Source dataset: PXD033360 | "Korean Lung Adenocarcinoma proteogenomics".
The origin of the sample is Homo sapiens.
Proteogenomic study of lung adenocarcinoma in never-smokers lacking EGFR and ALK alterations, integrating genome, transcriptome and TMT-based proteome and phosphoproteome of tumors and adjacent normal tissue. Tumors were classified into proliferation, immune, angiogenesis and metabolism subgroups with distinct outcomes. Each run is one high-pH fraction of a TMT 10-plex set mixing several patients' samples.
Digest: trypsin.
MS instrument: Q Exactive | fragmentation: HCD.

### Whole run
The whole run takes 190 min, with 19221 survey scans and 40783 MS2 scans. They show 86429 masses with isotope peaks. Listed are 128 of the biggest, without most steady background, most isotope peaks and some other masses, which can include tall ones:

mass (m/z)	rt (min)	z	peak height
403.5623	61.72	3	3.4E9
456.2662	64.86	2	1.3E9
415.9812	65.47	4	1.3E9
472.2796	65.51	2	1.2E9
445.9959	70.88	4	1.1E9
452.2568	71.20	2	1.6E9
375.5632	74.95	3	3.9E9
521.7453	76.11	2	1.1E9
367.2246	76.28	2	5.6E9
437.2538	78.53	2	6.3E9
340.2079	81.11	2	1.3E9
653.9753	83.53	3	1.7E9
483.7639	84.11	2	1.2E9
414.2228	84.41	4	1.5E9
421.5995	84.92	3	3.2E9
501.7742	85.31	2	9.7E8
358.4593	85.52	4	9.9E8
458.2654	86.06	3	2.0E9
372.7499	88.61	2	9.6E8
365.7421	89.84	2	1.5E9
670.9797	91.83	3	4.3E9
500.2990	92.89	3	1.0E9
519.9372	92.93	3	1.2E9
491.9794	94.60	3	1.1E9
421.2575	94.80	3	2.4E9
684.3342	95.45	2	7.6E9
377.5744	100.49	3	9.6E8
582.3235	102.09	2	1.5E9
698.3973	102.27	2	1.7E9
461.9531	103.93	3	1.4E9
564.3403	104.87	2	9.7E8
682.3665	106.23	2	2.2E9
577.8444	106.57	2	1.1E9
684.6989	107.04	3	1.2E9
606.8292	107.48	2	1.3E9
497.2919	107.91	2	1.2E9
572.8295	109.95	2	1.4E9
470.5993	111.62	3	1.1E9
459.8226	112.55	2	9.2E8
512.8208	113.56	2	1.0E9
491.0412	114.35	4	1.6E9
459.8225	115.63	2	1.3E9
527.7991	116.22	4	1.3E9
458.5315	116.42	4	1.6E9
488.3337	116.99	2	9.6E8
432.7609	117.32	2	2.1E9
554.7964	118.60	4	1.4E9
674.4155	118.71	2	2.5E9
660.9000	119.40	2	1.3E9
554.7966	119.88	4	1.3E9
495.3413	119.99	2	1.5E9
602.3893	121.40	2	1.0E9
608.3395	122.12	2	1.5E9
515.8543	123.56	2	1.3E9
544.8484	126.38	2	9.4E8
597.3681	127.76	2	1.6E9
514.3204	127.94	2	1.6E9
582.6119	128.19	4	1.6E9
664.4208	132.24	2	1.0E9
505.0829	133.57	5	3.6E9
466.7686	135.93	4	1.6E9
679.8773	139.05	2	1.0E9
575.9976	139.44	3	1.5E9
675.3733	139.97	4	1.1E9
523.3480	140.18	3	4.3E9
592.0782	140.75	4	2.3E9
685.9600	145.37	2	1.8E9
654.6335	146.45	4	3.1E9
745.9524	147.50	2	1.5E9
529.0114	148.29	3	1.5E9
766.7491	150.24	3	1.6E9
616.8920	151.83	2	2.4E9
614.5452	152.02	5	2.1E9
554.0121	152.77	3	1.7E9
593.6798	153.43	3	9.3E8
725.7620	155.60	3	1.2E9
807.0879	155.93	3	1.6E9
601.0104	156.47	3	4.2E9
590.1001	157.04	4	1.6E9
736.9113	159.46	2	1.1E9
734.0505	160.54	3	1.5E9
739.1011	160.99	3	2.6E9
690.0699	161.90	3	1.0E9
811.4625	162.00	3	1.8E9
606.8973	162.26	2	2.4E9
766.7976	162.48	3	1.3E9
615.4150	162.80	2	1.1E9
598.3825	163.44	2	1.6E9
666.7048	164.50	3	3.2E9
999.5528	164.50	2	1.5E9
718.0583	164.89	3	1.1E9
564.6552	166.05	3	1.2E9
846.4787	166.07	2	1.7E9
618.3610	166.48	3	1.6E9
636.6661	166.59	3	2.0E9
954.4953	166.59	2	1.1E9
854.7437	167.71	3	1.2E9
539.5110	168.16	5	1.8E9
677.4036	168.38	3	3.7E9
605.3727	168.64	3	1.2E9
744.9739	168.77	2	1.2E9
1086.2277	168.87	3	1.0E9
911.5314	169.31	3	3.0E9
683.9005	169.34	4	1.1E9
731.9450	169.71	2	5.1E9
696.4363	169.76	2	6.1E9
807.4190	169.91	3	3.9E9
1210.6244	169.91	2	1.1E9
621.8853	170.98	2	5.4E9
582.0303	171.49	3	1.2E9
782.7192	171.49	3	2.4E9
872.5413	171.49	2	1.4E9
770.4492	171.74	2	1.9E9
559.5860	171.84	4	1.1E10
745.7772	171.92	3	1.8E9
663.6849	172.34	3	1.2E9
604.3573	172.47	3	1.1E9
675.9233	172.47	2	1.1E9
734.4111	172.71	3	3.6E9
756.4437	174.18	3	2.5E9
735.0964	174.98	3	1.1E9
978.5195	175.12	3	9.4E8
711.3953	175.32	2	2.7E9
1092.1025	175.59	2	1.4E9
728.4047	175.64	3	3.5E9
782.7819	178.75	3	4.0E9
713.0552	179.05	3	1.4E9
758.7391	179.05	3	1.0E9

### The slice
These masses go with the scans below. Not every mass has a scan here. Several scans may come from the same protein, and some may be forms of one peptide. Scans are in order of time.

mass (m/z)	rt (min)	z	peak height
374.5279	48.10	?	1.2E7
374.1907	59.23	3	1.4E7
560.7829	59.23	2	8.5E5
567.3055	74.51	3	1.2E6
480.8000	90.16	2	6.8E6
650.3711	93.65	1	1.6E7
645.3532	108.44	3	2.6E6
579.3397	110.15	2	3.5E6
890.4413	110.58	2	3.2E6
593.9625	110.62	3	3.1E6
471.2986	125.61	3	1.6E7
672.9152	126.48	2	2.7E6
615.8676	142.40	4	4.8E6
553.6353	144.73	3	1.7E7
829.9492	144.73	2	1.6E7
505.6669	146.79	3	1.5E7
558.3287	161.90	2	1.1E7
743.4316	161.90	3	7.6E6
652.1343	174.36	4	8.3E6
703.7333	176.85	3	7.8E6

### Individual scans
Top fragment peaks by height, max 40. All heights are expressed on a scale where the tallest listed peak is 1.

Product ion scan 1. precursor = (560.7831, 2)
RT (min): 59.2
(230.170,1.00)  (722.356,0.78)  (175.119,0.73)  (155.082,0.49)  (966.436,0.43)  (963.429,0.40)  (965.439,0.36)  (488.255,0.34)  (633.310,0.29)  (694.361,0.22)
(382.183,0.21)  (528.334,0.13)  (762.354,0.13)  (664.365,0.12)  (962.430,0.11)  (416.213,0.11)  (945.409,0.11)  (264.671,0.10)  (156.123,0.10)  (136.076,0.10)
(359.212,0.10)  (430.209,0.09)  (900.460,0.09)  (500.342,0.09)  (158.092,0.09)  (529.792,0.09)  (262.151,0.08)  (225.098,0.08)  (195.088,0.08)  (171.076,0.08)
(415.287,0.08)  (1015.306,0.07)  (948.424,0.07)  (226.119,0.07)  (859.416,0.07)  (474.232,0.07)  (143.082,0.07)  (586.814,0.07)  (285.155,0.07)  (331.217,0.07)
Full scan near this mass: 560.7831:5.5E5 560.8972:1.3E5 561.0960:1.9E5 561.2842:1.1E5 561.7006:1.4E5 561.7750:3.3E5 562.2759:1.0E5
Rank 1: [TMT6plex]-EEAYHSR
Match confidence: very likely
Source protein: Heterogeneous nuclear ribonucleoprotein U-like protein 2 (HNRNPUL2, Q1KMD3)
Fragment annotation: y_1 = 175.119, y_2 = 262.151, y_5 = 633.310, y_6 = 762.354, b_1 = 359.212, b_2 = 488.255, b_4 = 722.356, b_5 = 859.416, b_5++ = 430.209, y_1-NH3 = 158.092, y_3-NH3 = 382.183, a_1 = 331.217, a_4 = 694.361, imm Y = 136.076, intact tag = 230.170

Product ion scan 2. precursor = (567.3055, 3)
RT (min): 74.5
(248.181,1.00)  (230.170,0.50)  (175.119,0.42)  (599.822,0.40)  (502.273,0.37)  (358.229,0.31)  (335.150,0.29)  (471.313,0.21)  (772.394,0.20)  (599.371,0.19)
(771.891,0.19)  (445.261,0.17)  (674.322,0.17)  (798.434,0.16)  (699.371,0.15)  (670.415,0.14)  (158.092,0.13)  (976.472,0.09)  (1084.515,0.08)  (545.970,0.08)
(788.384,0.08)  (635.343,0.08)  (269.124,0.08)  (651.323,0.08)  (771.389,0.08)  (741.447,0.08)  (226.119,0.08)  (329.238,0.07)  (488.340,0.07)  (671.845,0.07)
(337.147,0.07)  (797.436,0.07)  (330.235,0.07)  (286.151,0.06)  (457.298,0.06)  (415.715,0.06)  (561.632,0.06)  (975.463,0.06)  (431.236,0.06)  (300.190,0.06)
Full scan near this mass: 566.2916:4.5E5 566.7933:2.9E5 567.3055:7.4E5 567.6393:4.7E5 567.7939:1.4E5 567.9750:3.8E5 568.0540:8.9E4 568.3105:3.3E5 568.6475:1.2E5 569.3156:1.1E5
Rank 1: [TMT6plex]-QLQAAERGDAQQR
Match confidence: near certain
Source protein: Laminin subunit alpha-4 (LAMA4, Q16363)
Fragment annotation: y_1 = 175.119, y_3 = 431.236, y_4 = 502.273, y_6 = 674.322, y_7++ = 415.715, y_12++ = 671.845, b_1 = 358.229, b_2 = 471.313, b_3 = 599.371, b_4 = 670.415, b_5 = 741.447, b_9++ = 599.822, b_10++ = 635.343, b_11++ = 699.371, y_1-NH3 = 158.092, y_2-NH3 = 286.151, y_10-NH3 = 1084.515, a_1 = 330.235, precursor-NH3+++ = 561.632, intact tag = 230.170

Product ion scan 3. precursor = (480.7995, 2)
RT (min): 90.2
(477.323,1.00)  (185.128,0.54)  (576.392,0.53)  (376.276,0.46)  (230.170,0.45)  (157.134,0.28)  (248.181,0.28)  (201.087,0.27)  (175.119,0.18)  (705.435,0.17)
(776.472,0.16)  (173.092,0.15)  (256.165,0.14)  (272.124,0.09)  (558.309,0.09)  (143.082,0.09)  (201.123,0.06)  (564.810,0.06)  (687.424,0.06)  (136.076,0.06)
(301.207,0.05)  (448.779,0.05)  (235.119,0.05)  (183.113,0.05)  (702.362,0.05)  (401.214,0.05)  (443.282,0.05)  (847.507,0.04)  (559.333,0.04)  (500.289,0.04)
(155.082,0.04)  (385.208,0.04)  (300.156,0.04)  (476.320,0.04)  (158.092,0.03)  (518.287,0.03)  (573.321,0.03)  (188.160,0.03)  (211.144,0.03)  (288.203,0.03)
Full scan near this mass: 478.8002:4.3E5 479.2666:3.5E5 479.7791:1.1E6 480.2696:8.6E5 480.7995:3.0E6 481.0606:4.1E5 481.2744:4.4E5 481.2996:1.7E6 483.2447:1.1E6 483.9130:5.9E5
Rank 1: LAAEVTK[TMT6plex]
Match confidence: near certain
Source protein: Tyrosine--tRNA ligase, mitochondrial (YARS2, Q9Y2Z4)
Fragment annotation: y_1 = 376.276, y_2 = 477.323, y_3 = 576.392, y_4 = 705.435, y_5 = 776.472, y_6 = 847.507, b_2 = 185.128, b_3 = 256.165, b_4 = 385.208, y_4-H2O = 687.424, a_2 = 157.134, internal AA = 143.082, internal AE-CO = 173.092, internal VT-H2O = 183.113, internal AE = 201.087, internal VT = 201.123, internal AAE = 272.124, internal AEV = 300.156, intact tag = 230.170

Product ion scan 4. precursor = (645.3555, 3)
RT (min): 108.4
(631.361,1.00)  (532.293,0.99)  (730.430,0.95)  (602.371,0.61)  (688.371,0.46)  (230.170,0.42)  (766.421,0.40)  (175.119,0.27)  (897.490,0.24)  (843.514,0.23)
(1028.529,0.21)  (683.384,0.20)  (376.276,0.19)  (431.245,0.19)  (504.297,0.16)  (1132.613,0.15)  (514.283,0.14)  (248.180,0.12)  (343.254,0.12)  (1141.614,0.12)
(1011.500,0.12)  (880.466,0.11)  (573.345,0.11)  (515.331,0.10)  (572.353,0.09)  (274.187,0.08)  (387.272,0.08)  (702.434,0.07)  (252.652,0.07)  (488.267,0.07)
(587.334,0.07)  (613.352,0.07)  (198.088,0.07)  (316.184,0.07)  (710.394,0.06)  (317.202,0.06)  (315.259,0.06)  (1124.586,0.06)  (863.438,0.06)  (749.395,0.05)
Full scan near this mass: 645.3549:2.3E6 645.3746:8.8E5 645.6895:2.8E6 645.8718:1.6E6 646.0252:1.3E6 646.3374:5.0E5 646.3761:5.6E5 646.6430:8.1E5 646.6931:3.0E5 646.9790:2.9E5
Rank 1: no peptide assigned

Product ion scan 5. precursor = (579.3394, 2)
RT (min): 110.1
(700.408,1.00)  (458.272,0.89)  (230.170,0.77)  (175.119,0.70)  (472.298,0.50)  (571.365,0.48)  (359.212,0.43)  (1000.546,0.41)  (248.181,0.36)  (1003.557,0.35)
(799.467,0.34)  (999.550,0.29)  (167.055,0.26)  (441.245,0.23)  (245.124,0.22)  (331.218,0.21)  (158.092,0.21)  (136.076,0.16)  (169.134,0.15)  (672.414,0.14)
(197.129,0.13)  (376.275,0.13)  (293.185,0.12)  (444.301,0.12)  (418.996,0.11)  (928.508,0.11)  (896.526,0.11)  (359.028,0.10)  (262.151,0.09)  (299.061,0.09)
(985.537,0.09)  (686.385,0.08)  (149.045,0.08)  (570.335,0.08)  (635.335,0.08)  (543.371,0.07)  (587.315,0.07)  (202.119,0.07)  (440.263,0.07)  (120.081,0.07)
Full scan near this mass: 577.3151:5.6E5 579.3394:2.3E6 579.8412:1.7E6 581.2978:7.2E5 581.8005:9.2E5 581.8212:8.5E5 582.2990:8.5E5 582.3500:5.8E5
Rank 1: [TMT6plex]-ELVEPVSR
Match confidence: near certain
Source protein: Very long-chain specific acyl-CoA dehydrogenase, mitochondrial (ACADVL, P49748)
Fragment annotation: y_1 = 175.119, y_2 = 262.151, y_4 = 458.272, y_5 = 587.315, y_6 = 686.385, y_7 = 799.467, b_1 = 359.212, b_2 = 472.298, b_3 = 571.365, b_4 = 700.408, b_6 = 896.526, y_1-NH3 = 158.092, y_2-NH3 = 245.124, y_4-H2O = 440.263, y_4-NH3 = 441.245, a_1 = 331.218, a_2 = 444.301, a_3 = 543.371, a_4 = 672.414, precursor-H2O++ = 570.335, internal PV-CO = 169.134, internal PV = 197.129, intact tag = 230.170

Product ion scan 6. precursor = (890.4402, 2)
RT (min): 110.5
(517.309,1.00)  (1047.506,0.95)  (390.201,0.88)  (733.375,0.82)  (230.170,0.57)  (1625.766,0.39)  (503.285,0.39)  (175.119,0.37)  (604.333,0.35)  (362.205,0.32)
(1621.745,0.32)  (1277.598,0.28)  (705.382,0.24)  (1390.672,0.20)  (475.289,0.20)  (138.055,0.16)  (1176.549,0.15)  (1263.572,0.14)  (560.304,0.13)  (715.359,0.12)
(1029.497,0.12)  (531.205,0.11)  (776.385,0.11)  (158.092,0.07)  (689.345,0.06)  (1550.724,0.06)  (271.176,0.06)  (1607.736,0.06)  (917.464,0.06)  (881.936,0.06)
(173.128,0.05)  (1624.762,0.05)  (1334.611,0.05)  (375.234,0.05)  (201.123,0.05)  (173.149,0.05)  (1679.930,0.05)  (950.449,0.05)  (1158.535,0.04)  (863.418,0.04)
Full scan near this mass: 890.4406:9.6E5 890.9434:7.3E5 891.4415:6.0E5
Rank 1: [TMT6plex]-C[Carbamidomethyl]LTEPSSGSDAASIR
Match confidence: near certain
Source protein: Very long-chain specific acyl-CoA dehydrogenase, mitochondrial (ACADVL, P49748)
Fragment annotation: y_1 = 175.119, y_3 = 375.234, y_5 = 517.309, y_8 = 776.385, y_9 = 863.418, y_10 = 950.449, y_11 = 1047.506, y_12 = 1176.549, y_13 = 1277.598, y_14 = 1390.672, b_1 = 390.201, b_2 = 503.285, b_3 = 604.333, b_4 = 733.375, b_6 = 917.464, b_10 = 1263.572, b_11 = 1334.611, y_1-NH3 = 158.092, y_2-NH3 = 271.176, y_11-H2O = 1029.497, y_12-H2O = 1158.535, b_4-H2O = 715.359, a_1 = 362.205, a_2 = 475.289, a_4 = 705.382, internal SI-CO = 173.128, internal SI = 201.123, internal PSSGSD = 531.205, intact tag = 230.170

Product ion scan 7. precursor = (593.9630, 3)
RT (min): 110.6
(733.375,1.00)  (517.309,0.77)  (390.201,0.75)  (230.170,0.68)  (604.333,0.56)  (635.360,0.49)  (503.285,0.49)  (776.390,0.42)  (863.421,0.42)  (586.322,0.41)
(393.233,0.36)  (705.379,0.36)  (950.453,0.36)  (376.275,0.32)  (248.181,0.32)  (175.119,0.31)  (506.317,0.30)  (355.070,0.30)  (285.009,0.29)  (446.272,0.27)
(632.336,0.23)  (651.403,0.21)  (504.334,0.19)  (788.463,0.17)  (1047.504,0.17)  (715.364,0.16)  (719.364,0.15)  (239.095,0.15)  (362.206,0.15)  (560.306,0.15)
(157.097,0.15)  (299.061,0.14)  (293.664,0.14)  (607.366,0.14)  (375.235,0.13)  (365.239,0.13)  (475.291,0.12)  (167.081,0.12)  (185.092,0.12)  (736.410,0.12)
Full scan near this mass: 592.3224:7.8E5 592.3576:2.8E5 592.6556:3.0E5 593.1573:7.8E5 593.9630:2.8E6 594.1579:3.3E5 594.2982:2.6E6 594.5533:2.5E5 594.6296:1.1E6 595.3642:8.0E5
The same neutral mass as scan 6, in a different charge state and at about the same time. Recurring here: that scan's b_4, y_1, y_3, y_5, y_8, y_9, y_10 and y_11.
Rank 1: [TMT6plex]-C[Carbamidomethyl]LTEPSSGSDAASIR
Match confidence: near certain
Source protein: Very long-chain specific acyl-CoA dehydrogenase, mitochondrial (ACADVL, P49748)
Fragment annotation: y_1 = 175.119, y_3 = 375.235, y_4 = 446.272, y_5 = 517.309, y_6 = 632.336, y_7 = 719.364, y_8 = 776.390, y_9 = 863.421, y_10 = 950.453, y_11 = 1047.504, b_1 = 390.201, b_2 = 503.285, b_3 = 604.333, b_4 = 733.375, b_3-H2O = 586.322, b_4-H2O = 715.364, a_1 = 362.206, a_2 = 475.291, a_4 = 705.379, internal PS-CO = 157.097, internal PS-H2O = 167.081, internal PS = 185.092, intact tag = 230.170

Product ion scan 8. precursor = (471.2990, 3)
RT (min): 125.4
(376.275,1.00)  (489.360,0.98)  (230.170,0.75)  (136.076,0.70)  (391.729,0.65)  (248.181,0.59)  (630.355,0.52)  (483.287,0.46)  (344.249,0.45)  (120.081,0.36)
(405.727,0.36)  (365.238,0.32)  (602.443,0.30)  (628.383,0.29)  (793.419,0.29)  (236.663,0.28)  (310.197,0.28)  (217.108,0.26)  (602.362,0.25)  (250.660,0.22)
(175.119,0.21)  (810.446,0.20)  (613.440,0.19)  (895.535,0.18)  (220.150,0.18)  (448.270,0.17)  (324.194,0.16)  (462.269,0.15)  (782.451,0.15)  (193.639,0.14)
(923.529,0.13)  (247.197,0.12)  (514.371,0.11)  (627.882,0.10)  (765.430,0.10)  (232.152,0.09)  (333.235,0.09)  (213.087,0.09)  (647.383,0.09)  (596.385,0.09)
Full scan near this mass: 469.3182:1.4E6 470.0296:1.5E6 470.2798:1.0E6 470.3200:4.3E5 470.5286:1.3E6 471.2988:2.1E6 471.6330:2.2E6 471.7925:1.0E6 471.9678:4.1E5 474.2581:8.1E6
Rank 1: [TMT6plex]-RNFYIIK[TMT6plex]
Match confidence: near certain
Source protein: Tyrosine--tRNA ligase, mitochondrial (YARS2, Q9Y2Z4)
Fragment annotation: y_1 = 376.275, y_2 = 489.360, y_3 = 602.443, b_1++ = 193.639, b_2++ = 250.660, b_3 = 647.383, b_3++ = 324.194, b_4 = 810.446, b_4++ = 405.727, b_5 = 923.529, b_5++ = 462.269, b_2-NH3 = 483.287, b_3-NH3 = 630.355, b_4-NH3 = 793.419, a_4 = 782.451, a_5 = 895.535, imm F = 120.081, imm Y = 136.076, intact tag = 230.170

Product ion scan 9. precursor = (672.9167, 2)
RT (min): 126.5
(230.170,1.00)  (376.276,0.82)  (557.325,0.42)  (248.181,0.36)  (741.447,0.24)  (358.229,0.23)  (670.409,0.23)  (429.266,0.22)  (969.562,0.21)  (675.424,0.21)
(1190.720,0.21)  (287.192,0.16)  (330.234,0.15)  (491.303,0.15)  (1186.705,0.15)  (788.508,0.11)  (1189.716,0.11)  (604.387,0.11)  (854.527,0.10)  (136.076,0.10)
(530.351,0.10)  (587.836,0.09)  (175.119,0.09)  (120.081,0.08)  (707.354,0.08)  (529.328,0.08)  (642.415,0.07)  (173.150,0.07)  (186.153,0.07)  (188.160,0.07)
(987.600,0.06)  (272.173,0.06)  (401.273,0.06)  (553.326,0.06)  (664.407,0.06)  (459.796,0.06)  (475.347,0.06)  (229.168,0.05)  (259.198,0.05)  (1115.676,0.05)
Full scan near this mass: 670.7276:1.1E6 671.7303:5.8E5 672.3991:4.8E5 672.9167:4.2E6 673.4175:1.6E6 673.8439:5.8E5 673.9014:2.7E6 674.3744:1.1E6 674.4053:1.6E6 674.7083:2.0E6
Rank 1: [TMT6plex]-GAAQLALDK[TMT6plex]
Match confidence: near certain
Source protein: Very long-chain specific acyl-CoA dehydrogenase, mitochondrial (ACADVL, P49748)
Fragment annotation: y_1 = 376.276, y_2 = 491.303, y_3 = 604.387, y_4 = 675.424, y_5 = 788.508, y_7 = 987.600, b_1 = 287.192, b_2 = 358.229, b_3 = 429.266, b_4 = 557.325, b_5 = 670.409, b_6 = 741.447, b_7 = 854.527, b_8 = 969.562, a_1 = 259.198, a_2 = 330.234, a_3 = 401.273, a_4 = 529.328, a_5 = 642.415, precursor-NH3++ = 664.407, intact tag = 230.170

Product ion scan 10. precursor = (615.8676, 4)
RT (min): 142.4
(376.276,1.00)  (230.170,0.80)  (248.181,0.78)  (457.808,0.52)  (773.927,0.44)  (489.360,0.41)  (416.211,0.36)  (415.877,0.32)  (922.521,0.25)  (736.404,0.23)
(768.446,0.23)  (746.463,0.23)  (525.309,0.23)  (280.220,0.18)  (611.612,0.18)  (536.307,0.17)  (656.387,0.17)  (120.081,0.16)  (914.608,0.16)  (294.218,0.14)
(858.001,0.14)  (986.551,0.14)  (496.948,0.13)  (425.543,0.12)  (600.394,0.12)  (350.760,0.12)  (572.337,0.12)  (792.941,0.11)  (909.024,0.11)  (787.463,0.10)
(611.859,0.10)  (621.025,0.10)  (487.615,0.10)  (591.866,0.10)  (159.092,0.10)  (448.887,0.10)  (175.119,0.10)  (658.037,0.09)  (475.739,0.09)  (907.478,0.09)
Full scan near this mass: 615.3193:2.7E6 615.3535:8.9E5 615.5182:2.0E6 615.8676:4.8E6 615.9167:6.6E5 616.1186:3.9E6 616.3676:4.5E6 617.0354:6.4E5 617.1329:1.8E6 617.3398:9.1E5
Rank 1: [TMT6plex]-K[TMT6plex]LVDEREC[Carbamidomethyl]LLEQIK[TMT6plex]
Match confidence: near certain
Source protein: Isoform 4 of Leucine-rich repeat flightless-interacting protein 1 (LRRFIP1, Q32MZ4-4)
Fragment annotation: y_1 = 376.276, y_2 = 489.360, y_4 = 746.463, y_10++ = 773.927, b_1++ = 294.218, b_2++ = 350.760, b_4 = 914.608, b_4++ = 457.808, b_8+++ = 496.948, b_10++ = 858.001, b_10+++ = 572.337, b_11++ = 922.521, b_12++ = 986.551, b_12+++ = 658.037, y_3-NH3 = 600.394, b_6-NH3++ = 591.866, b_7-NH3++ = 656.387, b_8-NH3++ = 736.404, b_9-NH3++ = 792.941, precursor-NH3++++ = 611.612, intact tag = 230.170, precursor-NH3++++ isotope = 611.859

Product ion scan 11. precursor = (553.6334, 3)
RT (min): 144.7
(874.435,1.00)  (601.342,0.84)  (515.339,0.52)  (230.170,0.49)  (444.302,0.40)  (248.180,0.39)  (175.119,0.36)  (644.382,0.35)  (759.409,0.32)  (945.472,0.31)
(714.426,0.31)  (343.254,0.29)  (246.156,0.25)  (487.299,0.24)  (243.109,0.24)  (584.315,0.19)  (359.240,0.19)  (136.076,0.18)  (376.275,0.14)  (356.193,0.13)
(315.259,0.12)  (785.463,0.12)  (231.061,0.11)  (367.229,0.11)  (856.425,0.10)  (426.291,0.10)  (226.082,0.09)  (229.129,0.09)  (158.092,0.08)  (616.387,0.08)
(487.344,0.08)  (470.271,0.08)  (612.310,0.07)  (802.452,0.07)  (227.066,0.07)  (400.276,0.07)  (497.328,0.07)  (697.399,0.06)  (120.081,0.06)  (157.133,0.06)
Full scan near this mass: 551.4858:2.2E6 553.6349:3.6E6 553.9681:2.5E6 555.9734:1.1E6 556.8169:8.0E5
Rank 1: [TMT6plex]-LTAEDDALNQIAR
Match confidence: near certain
Source protein: Isoform 4 of Leucine-rich repeat flightless-interacting protein 1 (LRRFIP1, Q32MZ4-4)
Fragment annotation: y_1 = 175.119, y_2 = 246.156, y_3 = 359.240, y_4 = 487.299, y_5 = 601.342, y_6 = 714.426, y_7 = 785.463, b_1 = 343.254, b_2 = 444.302, b_3 = 515.339, b_4 = 644.382, b_5 = 759.409, b_6 = 874.435, b_7 = 945.472, y_1-NH3 = 158.092, y_2-NH3 = 229.129, y_4-NH3 = 470.271, y_5-NH3 = 584.315, y_6-NH3 = 697.399, b_2-H2O = 426.291, b_3-H2O = 497.328, b_6-H2O = 856.425, a_1 = 315.259, a_3 = 487.344, a_4 = 616.387, internal DD = 231.061, internal NQ = 243.109, internal LNQ = 356.193, intact tag = 230.170

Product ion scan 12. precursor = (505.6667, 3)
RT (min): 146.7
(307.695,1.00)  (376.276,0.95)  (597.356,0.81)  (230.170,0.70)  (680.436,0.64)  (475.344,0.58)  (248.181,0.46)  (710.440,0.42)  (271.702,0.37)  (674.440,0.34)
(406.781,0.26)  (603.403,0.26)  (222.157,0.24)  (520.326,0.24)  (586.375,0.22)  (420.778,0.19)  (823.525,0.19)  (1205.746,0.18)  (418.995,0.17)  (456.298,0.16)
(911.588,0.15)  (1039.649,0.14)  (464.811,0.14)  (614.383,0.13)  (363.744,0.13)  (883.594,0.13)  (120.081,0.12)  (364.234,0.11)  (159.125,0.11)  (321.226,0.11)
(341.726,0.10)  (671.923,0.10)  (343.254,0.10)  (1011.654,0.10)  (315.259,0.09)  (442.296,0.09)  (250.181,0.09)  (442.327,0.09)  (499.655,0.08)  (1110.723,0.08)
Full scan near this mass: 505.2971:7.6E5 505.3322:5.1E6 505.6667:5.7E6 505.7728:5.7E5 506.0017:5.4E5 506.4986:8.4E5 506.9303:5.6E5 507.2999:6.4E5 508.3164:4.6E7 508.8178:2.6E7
Rank 1: [TMT6plex]-IRDILAQVK[TMT6plex] isolated at M+1
Match confidence: very likely
Fragment annotation: y_1 = 376.276, y_2 = 475.344, y_3 = 603.403, y_4 = 674.440, y_8++ = 586.375, b_1 = 343.254, b_2++ = 250.181, b_3 = 614.383, b_3++ = 307.695, b_4++ = 364.234, b_5++ = 420.778, b_6 = 911.588, b_6++ = 456.298, b_7 = 1039.649, b_7++ = 520.326, y_6-NH3++ = 442.296, b_3-NH3 = 597.356, b_4-NH3 = 710.440, b_5-NH3 = 823.525, a_1 = 315.259, a_6 = 883.594, a_7 = 1011.654, precursor-NH3+++ = 499.655, intact tag = 230.170

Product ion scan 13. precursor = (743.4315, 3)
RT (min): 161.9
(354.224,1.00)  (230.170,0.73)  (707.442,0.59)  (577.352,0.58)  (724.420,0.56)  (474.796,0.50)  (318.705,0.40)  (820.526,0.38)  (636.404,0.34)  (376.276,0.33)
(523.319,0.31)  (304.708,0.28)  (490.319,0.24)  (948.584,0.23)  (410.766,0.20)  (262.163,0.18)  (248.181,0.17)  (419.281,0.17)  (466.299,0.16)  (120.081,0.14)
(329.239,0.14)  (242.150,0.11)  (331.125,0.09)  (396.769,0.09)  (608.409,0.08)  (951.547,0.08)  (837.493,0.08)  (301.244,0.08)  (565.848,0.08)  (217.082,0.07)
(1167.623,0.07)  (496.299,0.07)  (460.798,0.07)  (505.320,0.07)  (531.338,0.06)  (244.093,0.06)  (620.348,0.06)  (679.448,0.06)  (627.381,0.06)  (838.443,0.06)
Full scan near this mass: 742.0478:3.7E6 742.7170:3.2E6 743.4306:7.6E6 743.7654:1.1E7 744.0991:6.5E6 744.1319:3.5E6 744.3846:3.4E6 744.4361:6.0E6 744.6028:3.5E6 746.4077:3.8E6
Rank 1: [TMT6plex]-VHGLALQISENLFSNK[TMT6plex]
Match confidence: near certain
Source protein: Monofunctional C1-tetrahydrofolate synthase, mitochondrial (MTHFD1L, Q6UB35)
Fragment annotation: y_1 = 376.276, y_2 = 490.319, y_3 = 577.352, y_4 = 724.420, y_6 = 951.547, y_8 = 1167.623, b_1 = 329.239, b_2 = 466.299, b_3 = 523.319, b_3++ = 262.163, b_4 = 636.404, b_4++ = 318.705, b_5 = 707.442, b_5++ = 354.224, b_6 = 820.526, b_6++ = 410.766, b_7 = 948.584, b_7++ = 474.796, b_8++ = 531.338, b_9-H2O++ = 565.848, a_1 = 301.244, a_4 = 608.409, a_5 = 679.448, internal SE = 217.082, internal LQ = 242.150, internal EN = 244.093, internal SEN = 331.125, imm F = 120.081, intact tag = 230.170

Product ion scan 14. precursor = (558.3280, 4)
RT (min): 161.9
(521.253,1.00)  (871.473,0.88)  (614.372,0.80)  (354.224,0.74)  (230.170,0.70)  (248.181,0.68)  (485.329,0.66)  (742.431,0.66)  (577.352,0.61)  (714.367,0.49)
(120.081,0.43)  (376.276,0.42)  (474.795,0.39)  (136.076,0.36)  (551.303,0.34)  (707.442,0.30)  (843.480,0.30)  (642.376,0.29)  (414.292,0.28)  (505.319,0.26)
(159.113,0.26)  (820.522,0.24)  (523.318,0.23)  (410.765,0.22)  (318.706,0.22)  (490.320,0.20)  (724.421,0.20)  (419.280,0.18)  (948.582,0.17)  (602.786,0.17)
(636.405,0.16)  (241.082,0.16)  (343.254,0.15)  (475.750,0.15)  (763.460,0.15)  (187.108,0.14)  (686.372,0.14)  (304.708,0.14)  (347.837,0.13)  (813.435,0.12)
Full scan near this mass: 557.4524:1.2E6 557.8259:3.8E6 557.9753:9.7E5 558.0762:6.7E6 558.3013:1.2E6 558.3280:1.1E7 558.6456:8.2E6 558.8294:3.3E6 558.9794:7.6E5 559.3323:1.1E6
Rank 1: [TMT6plex]-VHGLALQISENLFSNK[TMT6plex] isolated at M+2
Match confidence: near certain
Source protein: Monofunctional C1-tetrahydrofolate synthase, mitochondrial (MTHFD1L, Q6UB35)
Fragment annotation: y_1 = 376.276, y_2 = 490.320, y_3 = 577.352, y_4 = 724.421, b_3 = 523.318, b_4 = 636.405, b_4++ = 318.706, b_5 = 707.442, b_5++ = 354.224, b_6 = 820.522, b_6++ = 410.765, b_7 = 948.582, b_7++ = 474.795, imm F = 120.081, intact tag = 230.170

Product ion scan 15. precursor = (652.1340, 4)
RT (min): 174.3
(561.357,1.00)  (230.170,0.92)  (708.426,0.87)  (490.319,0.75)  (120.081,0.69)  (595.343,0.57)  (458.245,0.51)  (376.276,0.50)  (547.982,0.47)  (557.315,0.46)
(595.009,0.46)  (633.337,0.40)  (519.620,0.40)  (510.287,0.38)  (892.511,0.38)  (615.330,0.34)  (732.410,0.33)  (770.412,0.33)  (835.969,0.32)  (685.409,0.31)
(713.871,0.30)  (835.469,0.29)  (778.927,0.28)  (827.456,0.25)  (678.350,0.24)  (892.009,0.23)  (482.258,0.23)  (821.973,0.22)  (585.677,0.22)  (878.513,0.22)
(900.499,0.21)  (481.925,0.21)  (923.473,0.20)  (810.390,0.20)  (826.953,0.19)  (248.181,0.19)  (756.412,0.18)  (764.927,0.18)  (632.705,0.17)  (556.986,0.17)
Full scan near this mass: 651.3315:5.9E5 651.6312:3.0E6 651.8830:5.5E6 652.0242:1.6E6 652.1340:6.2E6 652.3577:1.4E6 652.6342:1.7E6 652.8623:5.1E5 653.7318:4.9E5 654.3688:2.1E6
Rank 1: [TMT6plex]-IINDREMRDAIILIFANK[TMT6plex] isolated at M+2
Match confidence: near certain
Source protein: ADP-ribosylation factor 6 (ARF6, P62330)
Fragment annotation: y_1 = 376.276, y_2 = 490.319, y_3 = 561.357, y_4 = 708.426, b_4 = 685.409, b_9+++ = 458.245, b_10+++ = 481.925, b_11++ = 778.927, b_11+++ = 519.620, b_12++ = 835.469, b_12+++ = 557.315, b_13++ = 892.009, b_13+++ = 595.009, b_14+++ = 632.705, b_9-NH3++ = 678.350, b_10-NH3++ = 713.871, b_11-NH3++ = 770.412, b_12-NH3++ = 826.953, imm F = 120.081, intact tag = 230.170, b_10+++ isotope = 482.258, b_13+++ isotope = 595.343, b_12-NH3++ isotope = 827.456, b_12++ isotope = 835.969, b_13++ isotope = 892.511

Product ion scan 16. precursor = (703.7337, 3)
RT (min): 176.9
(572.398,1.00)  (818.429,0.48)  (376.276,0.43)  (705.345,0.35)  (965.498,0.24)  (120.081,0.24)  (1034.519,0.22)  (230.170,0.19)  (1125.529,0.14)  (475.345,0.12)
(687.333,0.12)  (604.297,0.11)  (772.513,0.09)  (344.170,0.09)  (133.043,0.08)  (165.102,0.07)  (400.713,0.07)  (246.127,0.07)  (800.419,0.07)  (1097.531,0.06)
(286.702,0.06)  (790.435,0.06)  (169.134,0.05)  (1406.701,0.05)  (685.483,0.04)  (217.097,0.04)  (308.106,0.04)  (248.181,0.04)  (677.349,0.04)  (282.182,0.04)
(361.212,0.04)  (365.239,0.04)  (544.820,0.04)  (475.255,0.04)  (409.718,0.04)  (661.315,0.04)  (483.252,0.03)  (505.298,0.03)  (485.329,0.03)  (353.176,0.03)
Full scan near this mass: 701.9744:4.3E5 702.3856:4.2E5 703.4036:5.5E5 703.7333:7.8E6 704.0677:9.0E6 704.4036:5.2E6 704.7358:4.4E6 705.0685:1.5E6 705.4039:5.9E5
Rank 1: [TMT6plex]-MNETIFC[Carbamidomethyl]LVSIPVK[TMT6plex]
Match confidence: near certain
Source protein: Junctional cadherin 5-associated protein (JCAD, Q9P266)
Fragment annotation: y_1 = 376.276, y_2 = 475.345, y_3 = 572.398, y_3++ = 286.702, y_4 = 685.483, y_5 = 772.513, b_1 = 361.212, b_2 = 475.255, b_3 = 604.297, b_4 = 705.345, b_5 = 818.429, b_6 = 965.498, b_7 = 1125.529, b_4-H2O = 687.333, b_5-H2O = 800.419, b_10-H2O = 1406.701, a_4 = 677.349, a_5 = 790.435, a_7 = 1097.531, internal FC[Carbamidomethyl] = 308.106, imm F = 120.081, imm C(cam) = 133.043, intact tag = 230.170

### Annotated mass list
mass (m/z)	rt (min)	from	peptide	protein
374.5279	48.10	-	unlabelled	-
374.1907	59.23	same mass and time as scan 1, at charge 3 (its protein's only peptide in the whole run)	[TMT6plex]-EEAYHSR	HNRNPUL2 (rests on one peptide)
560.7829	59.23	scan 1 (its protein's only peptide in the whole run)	[TMT6plex]-EEAYHSR	HNRNPUL2 (rests on one peptide)
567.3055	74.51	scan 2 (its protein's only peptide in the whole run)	[TMT6plex]-QLQAAERGDAQQR	LAMA4 (rests on one peptide)
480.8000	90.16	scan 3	LAAEVTK[TMT6plex]	YARS2
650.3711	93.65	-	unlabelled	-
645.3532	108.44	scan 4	unlabelled	-
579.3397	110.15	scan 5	[TMT6plex]-ELVEPVSR	ACADVL
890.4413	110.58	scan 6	[TMT6plex]-C[Carbamidomethyl]LTEPSSGSDAASIR	ACADVL
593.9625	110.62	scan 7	[TMT6plex]-C[Carbamidomethyl]LTEPSSGSDAASIR	ACADVL
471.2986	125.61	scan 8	[TMT6plex]-RNFYIIK[TMT6plex]	YARS2
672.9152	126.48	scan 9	[TMT6plex]-GAAQLALDK[TMT6plex]	ACADVL
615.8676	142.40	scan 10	[TMT6plex]-K[TMT6plex]LVDEREC[Carbamidomethyl]LLEQIK[TMT6plex]	LRRFIP1
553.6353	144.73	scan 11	[TMT6plex]-LTAEDDALNQIAR	LRRFIP1
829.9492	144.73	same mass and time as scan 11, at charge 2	[TMT6plex]-LTAEDDALNQIAR	LRRFIP1
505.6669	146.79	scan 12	[TMT6plex]-IRDILAQVK[TMT6plex] isolated at M+1	-
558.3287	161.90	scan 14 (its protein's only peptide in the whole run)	[TMT6plex]-VHGLALQISENLFSNK[TMT6plex] isolated at M+2	MTHFD1L (rests on one peptide)
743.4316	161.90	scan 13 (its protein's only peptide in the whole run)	[TMT6plex]-VHGLALQISENLFSNK[TMT6plex]	MTHFD1L (rests on one peptide)
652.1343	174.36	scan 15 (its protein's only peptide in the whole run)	[TMT6plex]-IINDREMRDAIILIFANK[TMT6plex] isolated at M+2	ARF6 (rests on one peptide)
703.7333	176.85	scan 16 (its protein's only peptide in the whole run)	[TMT6plex]-MNETIFC[Carbamidomethyl]LVSIPVK[TMT6plex]	JCAD (rests on one peptide)

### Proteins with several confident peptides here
- Scans 3 and 8: 2 peptides of Tyrosine--tRNA ligase, mitochondrial (YARS2, Q9Y2Z4). These scans cover residues 349-355 and 467-473 of its 477 residues.
- Scans 5, 6, 7 and 9: 3 peptides of Very long-chain specific acyl-CoA dehydrogenase, mitochondrial (ACADVL, P49748). These scans cover residues 43-51, 104-111 and 215-229 of its 655 residues.
- Scans 10 and 11: 2 peptides of Isoform 4 of Leucine-rich repeat flightless-interacting protein 1 (LRRFIP1, Q32MZ4-4). These scans cover residues 19-31 and 492-505 of its 640 residues.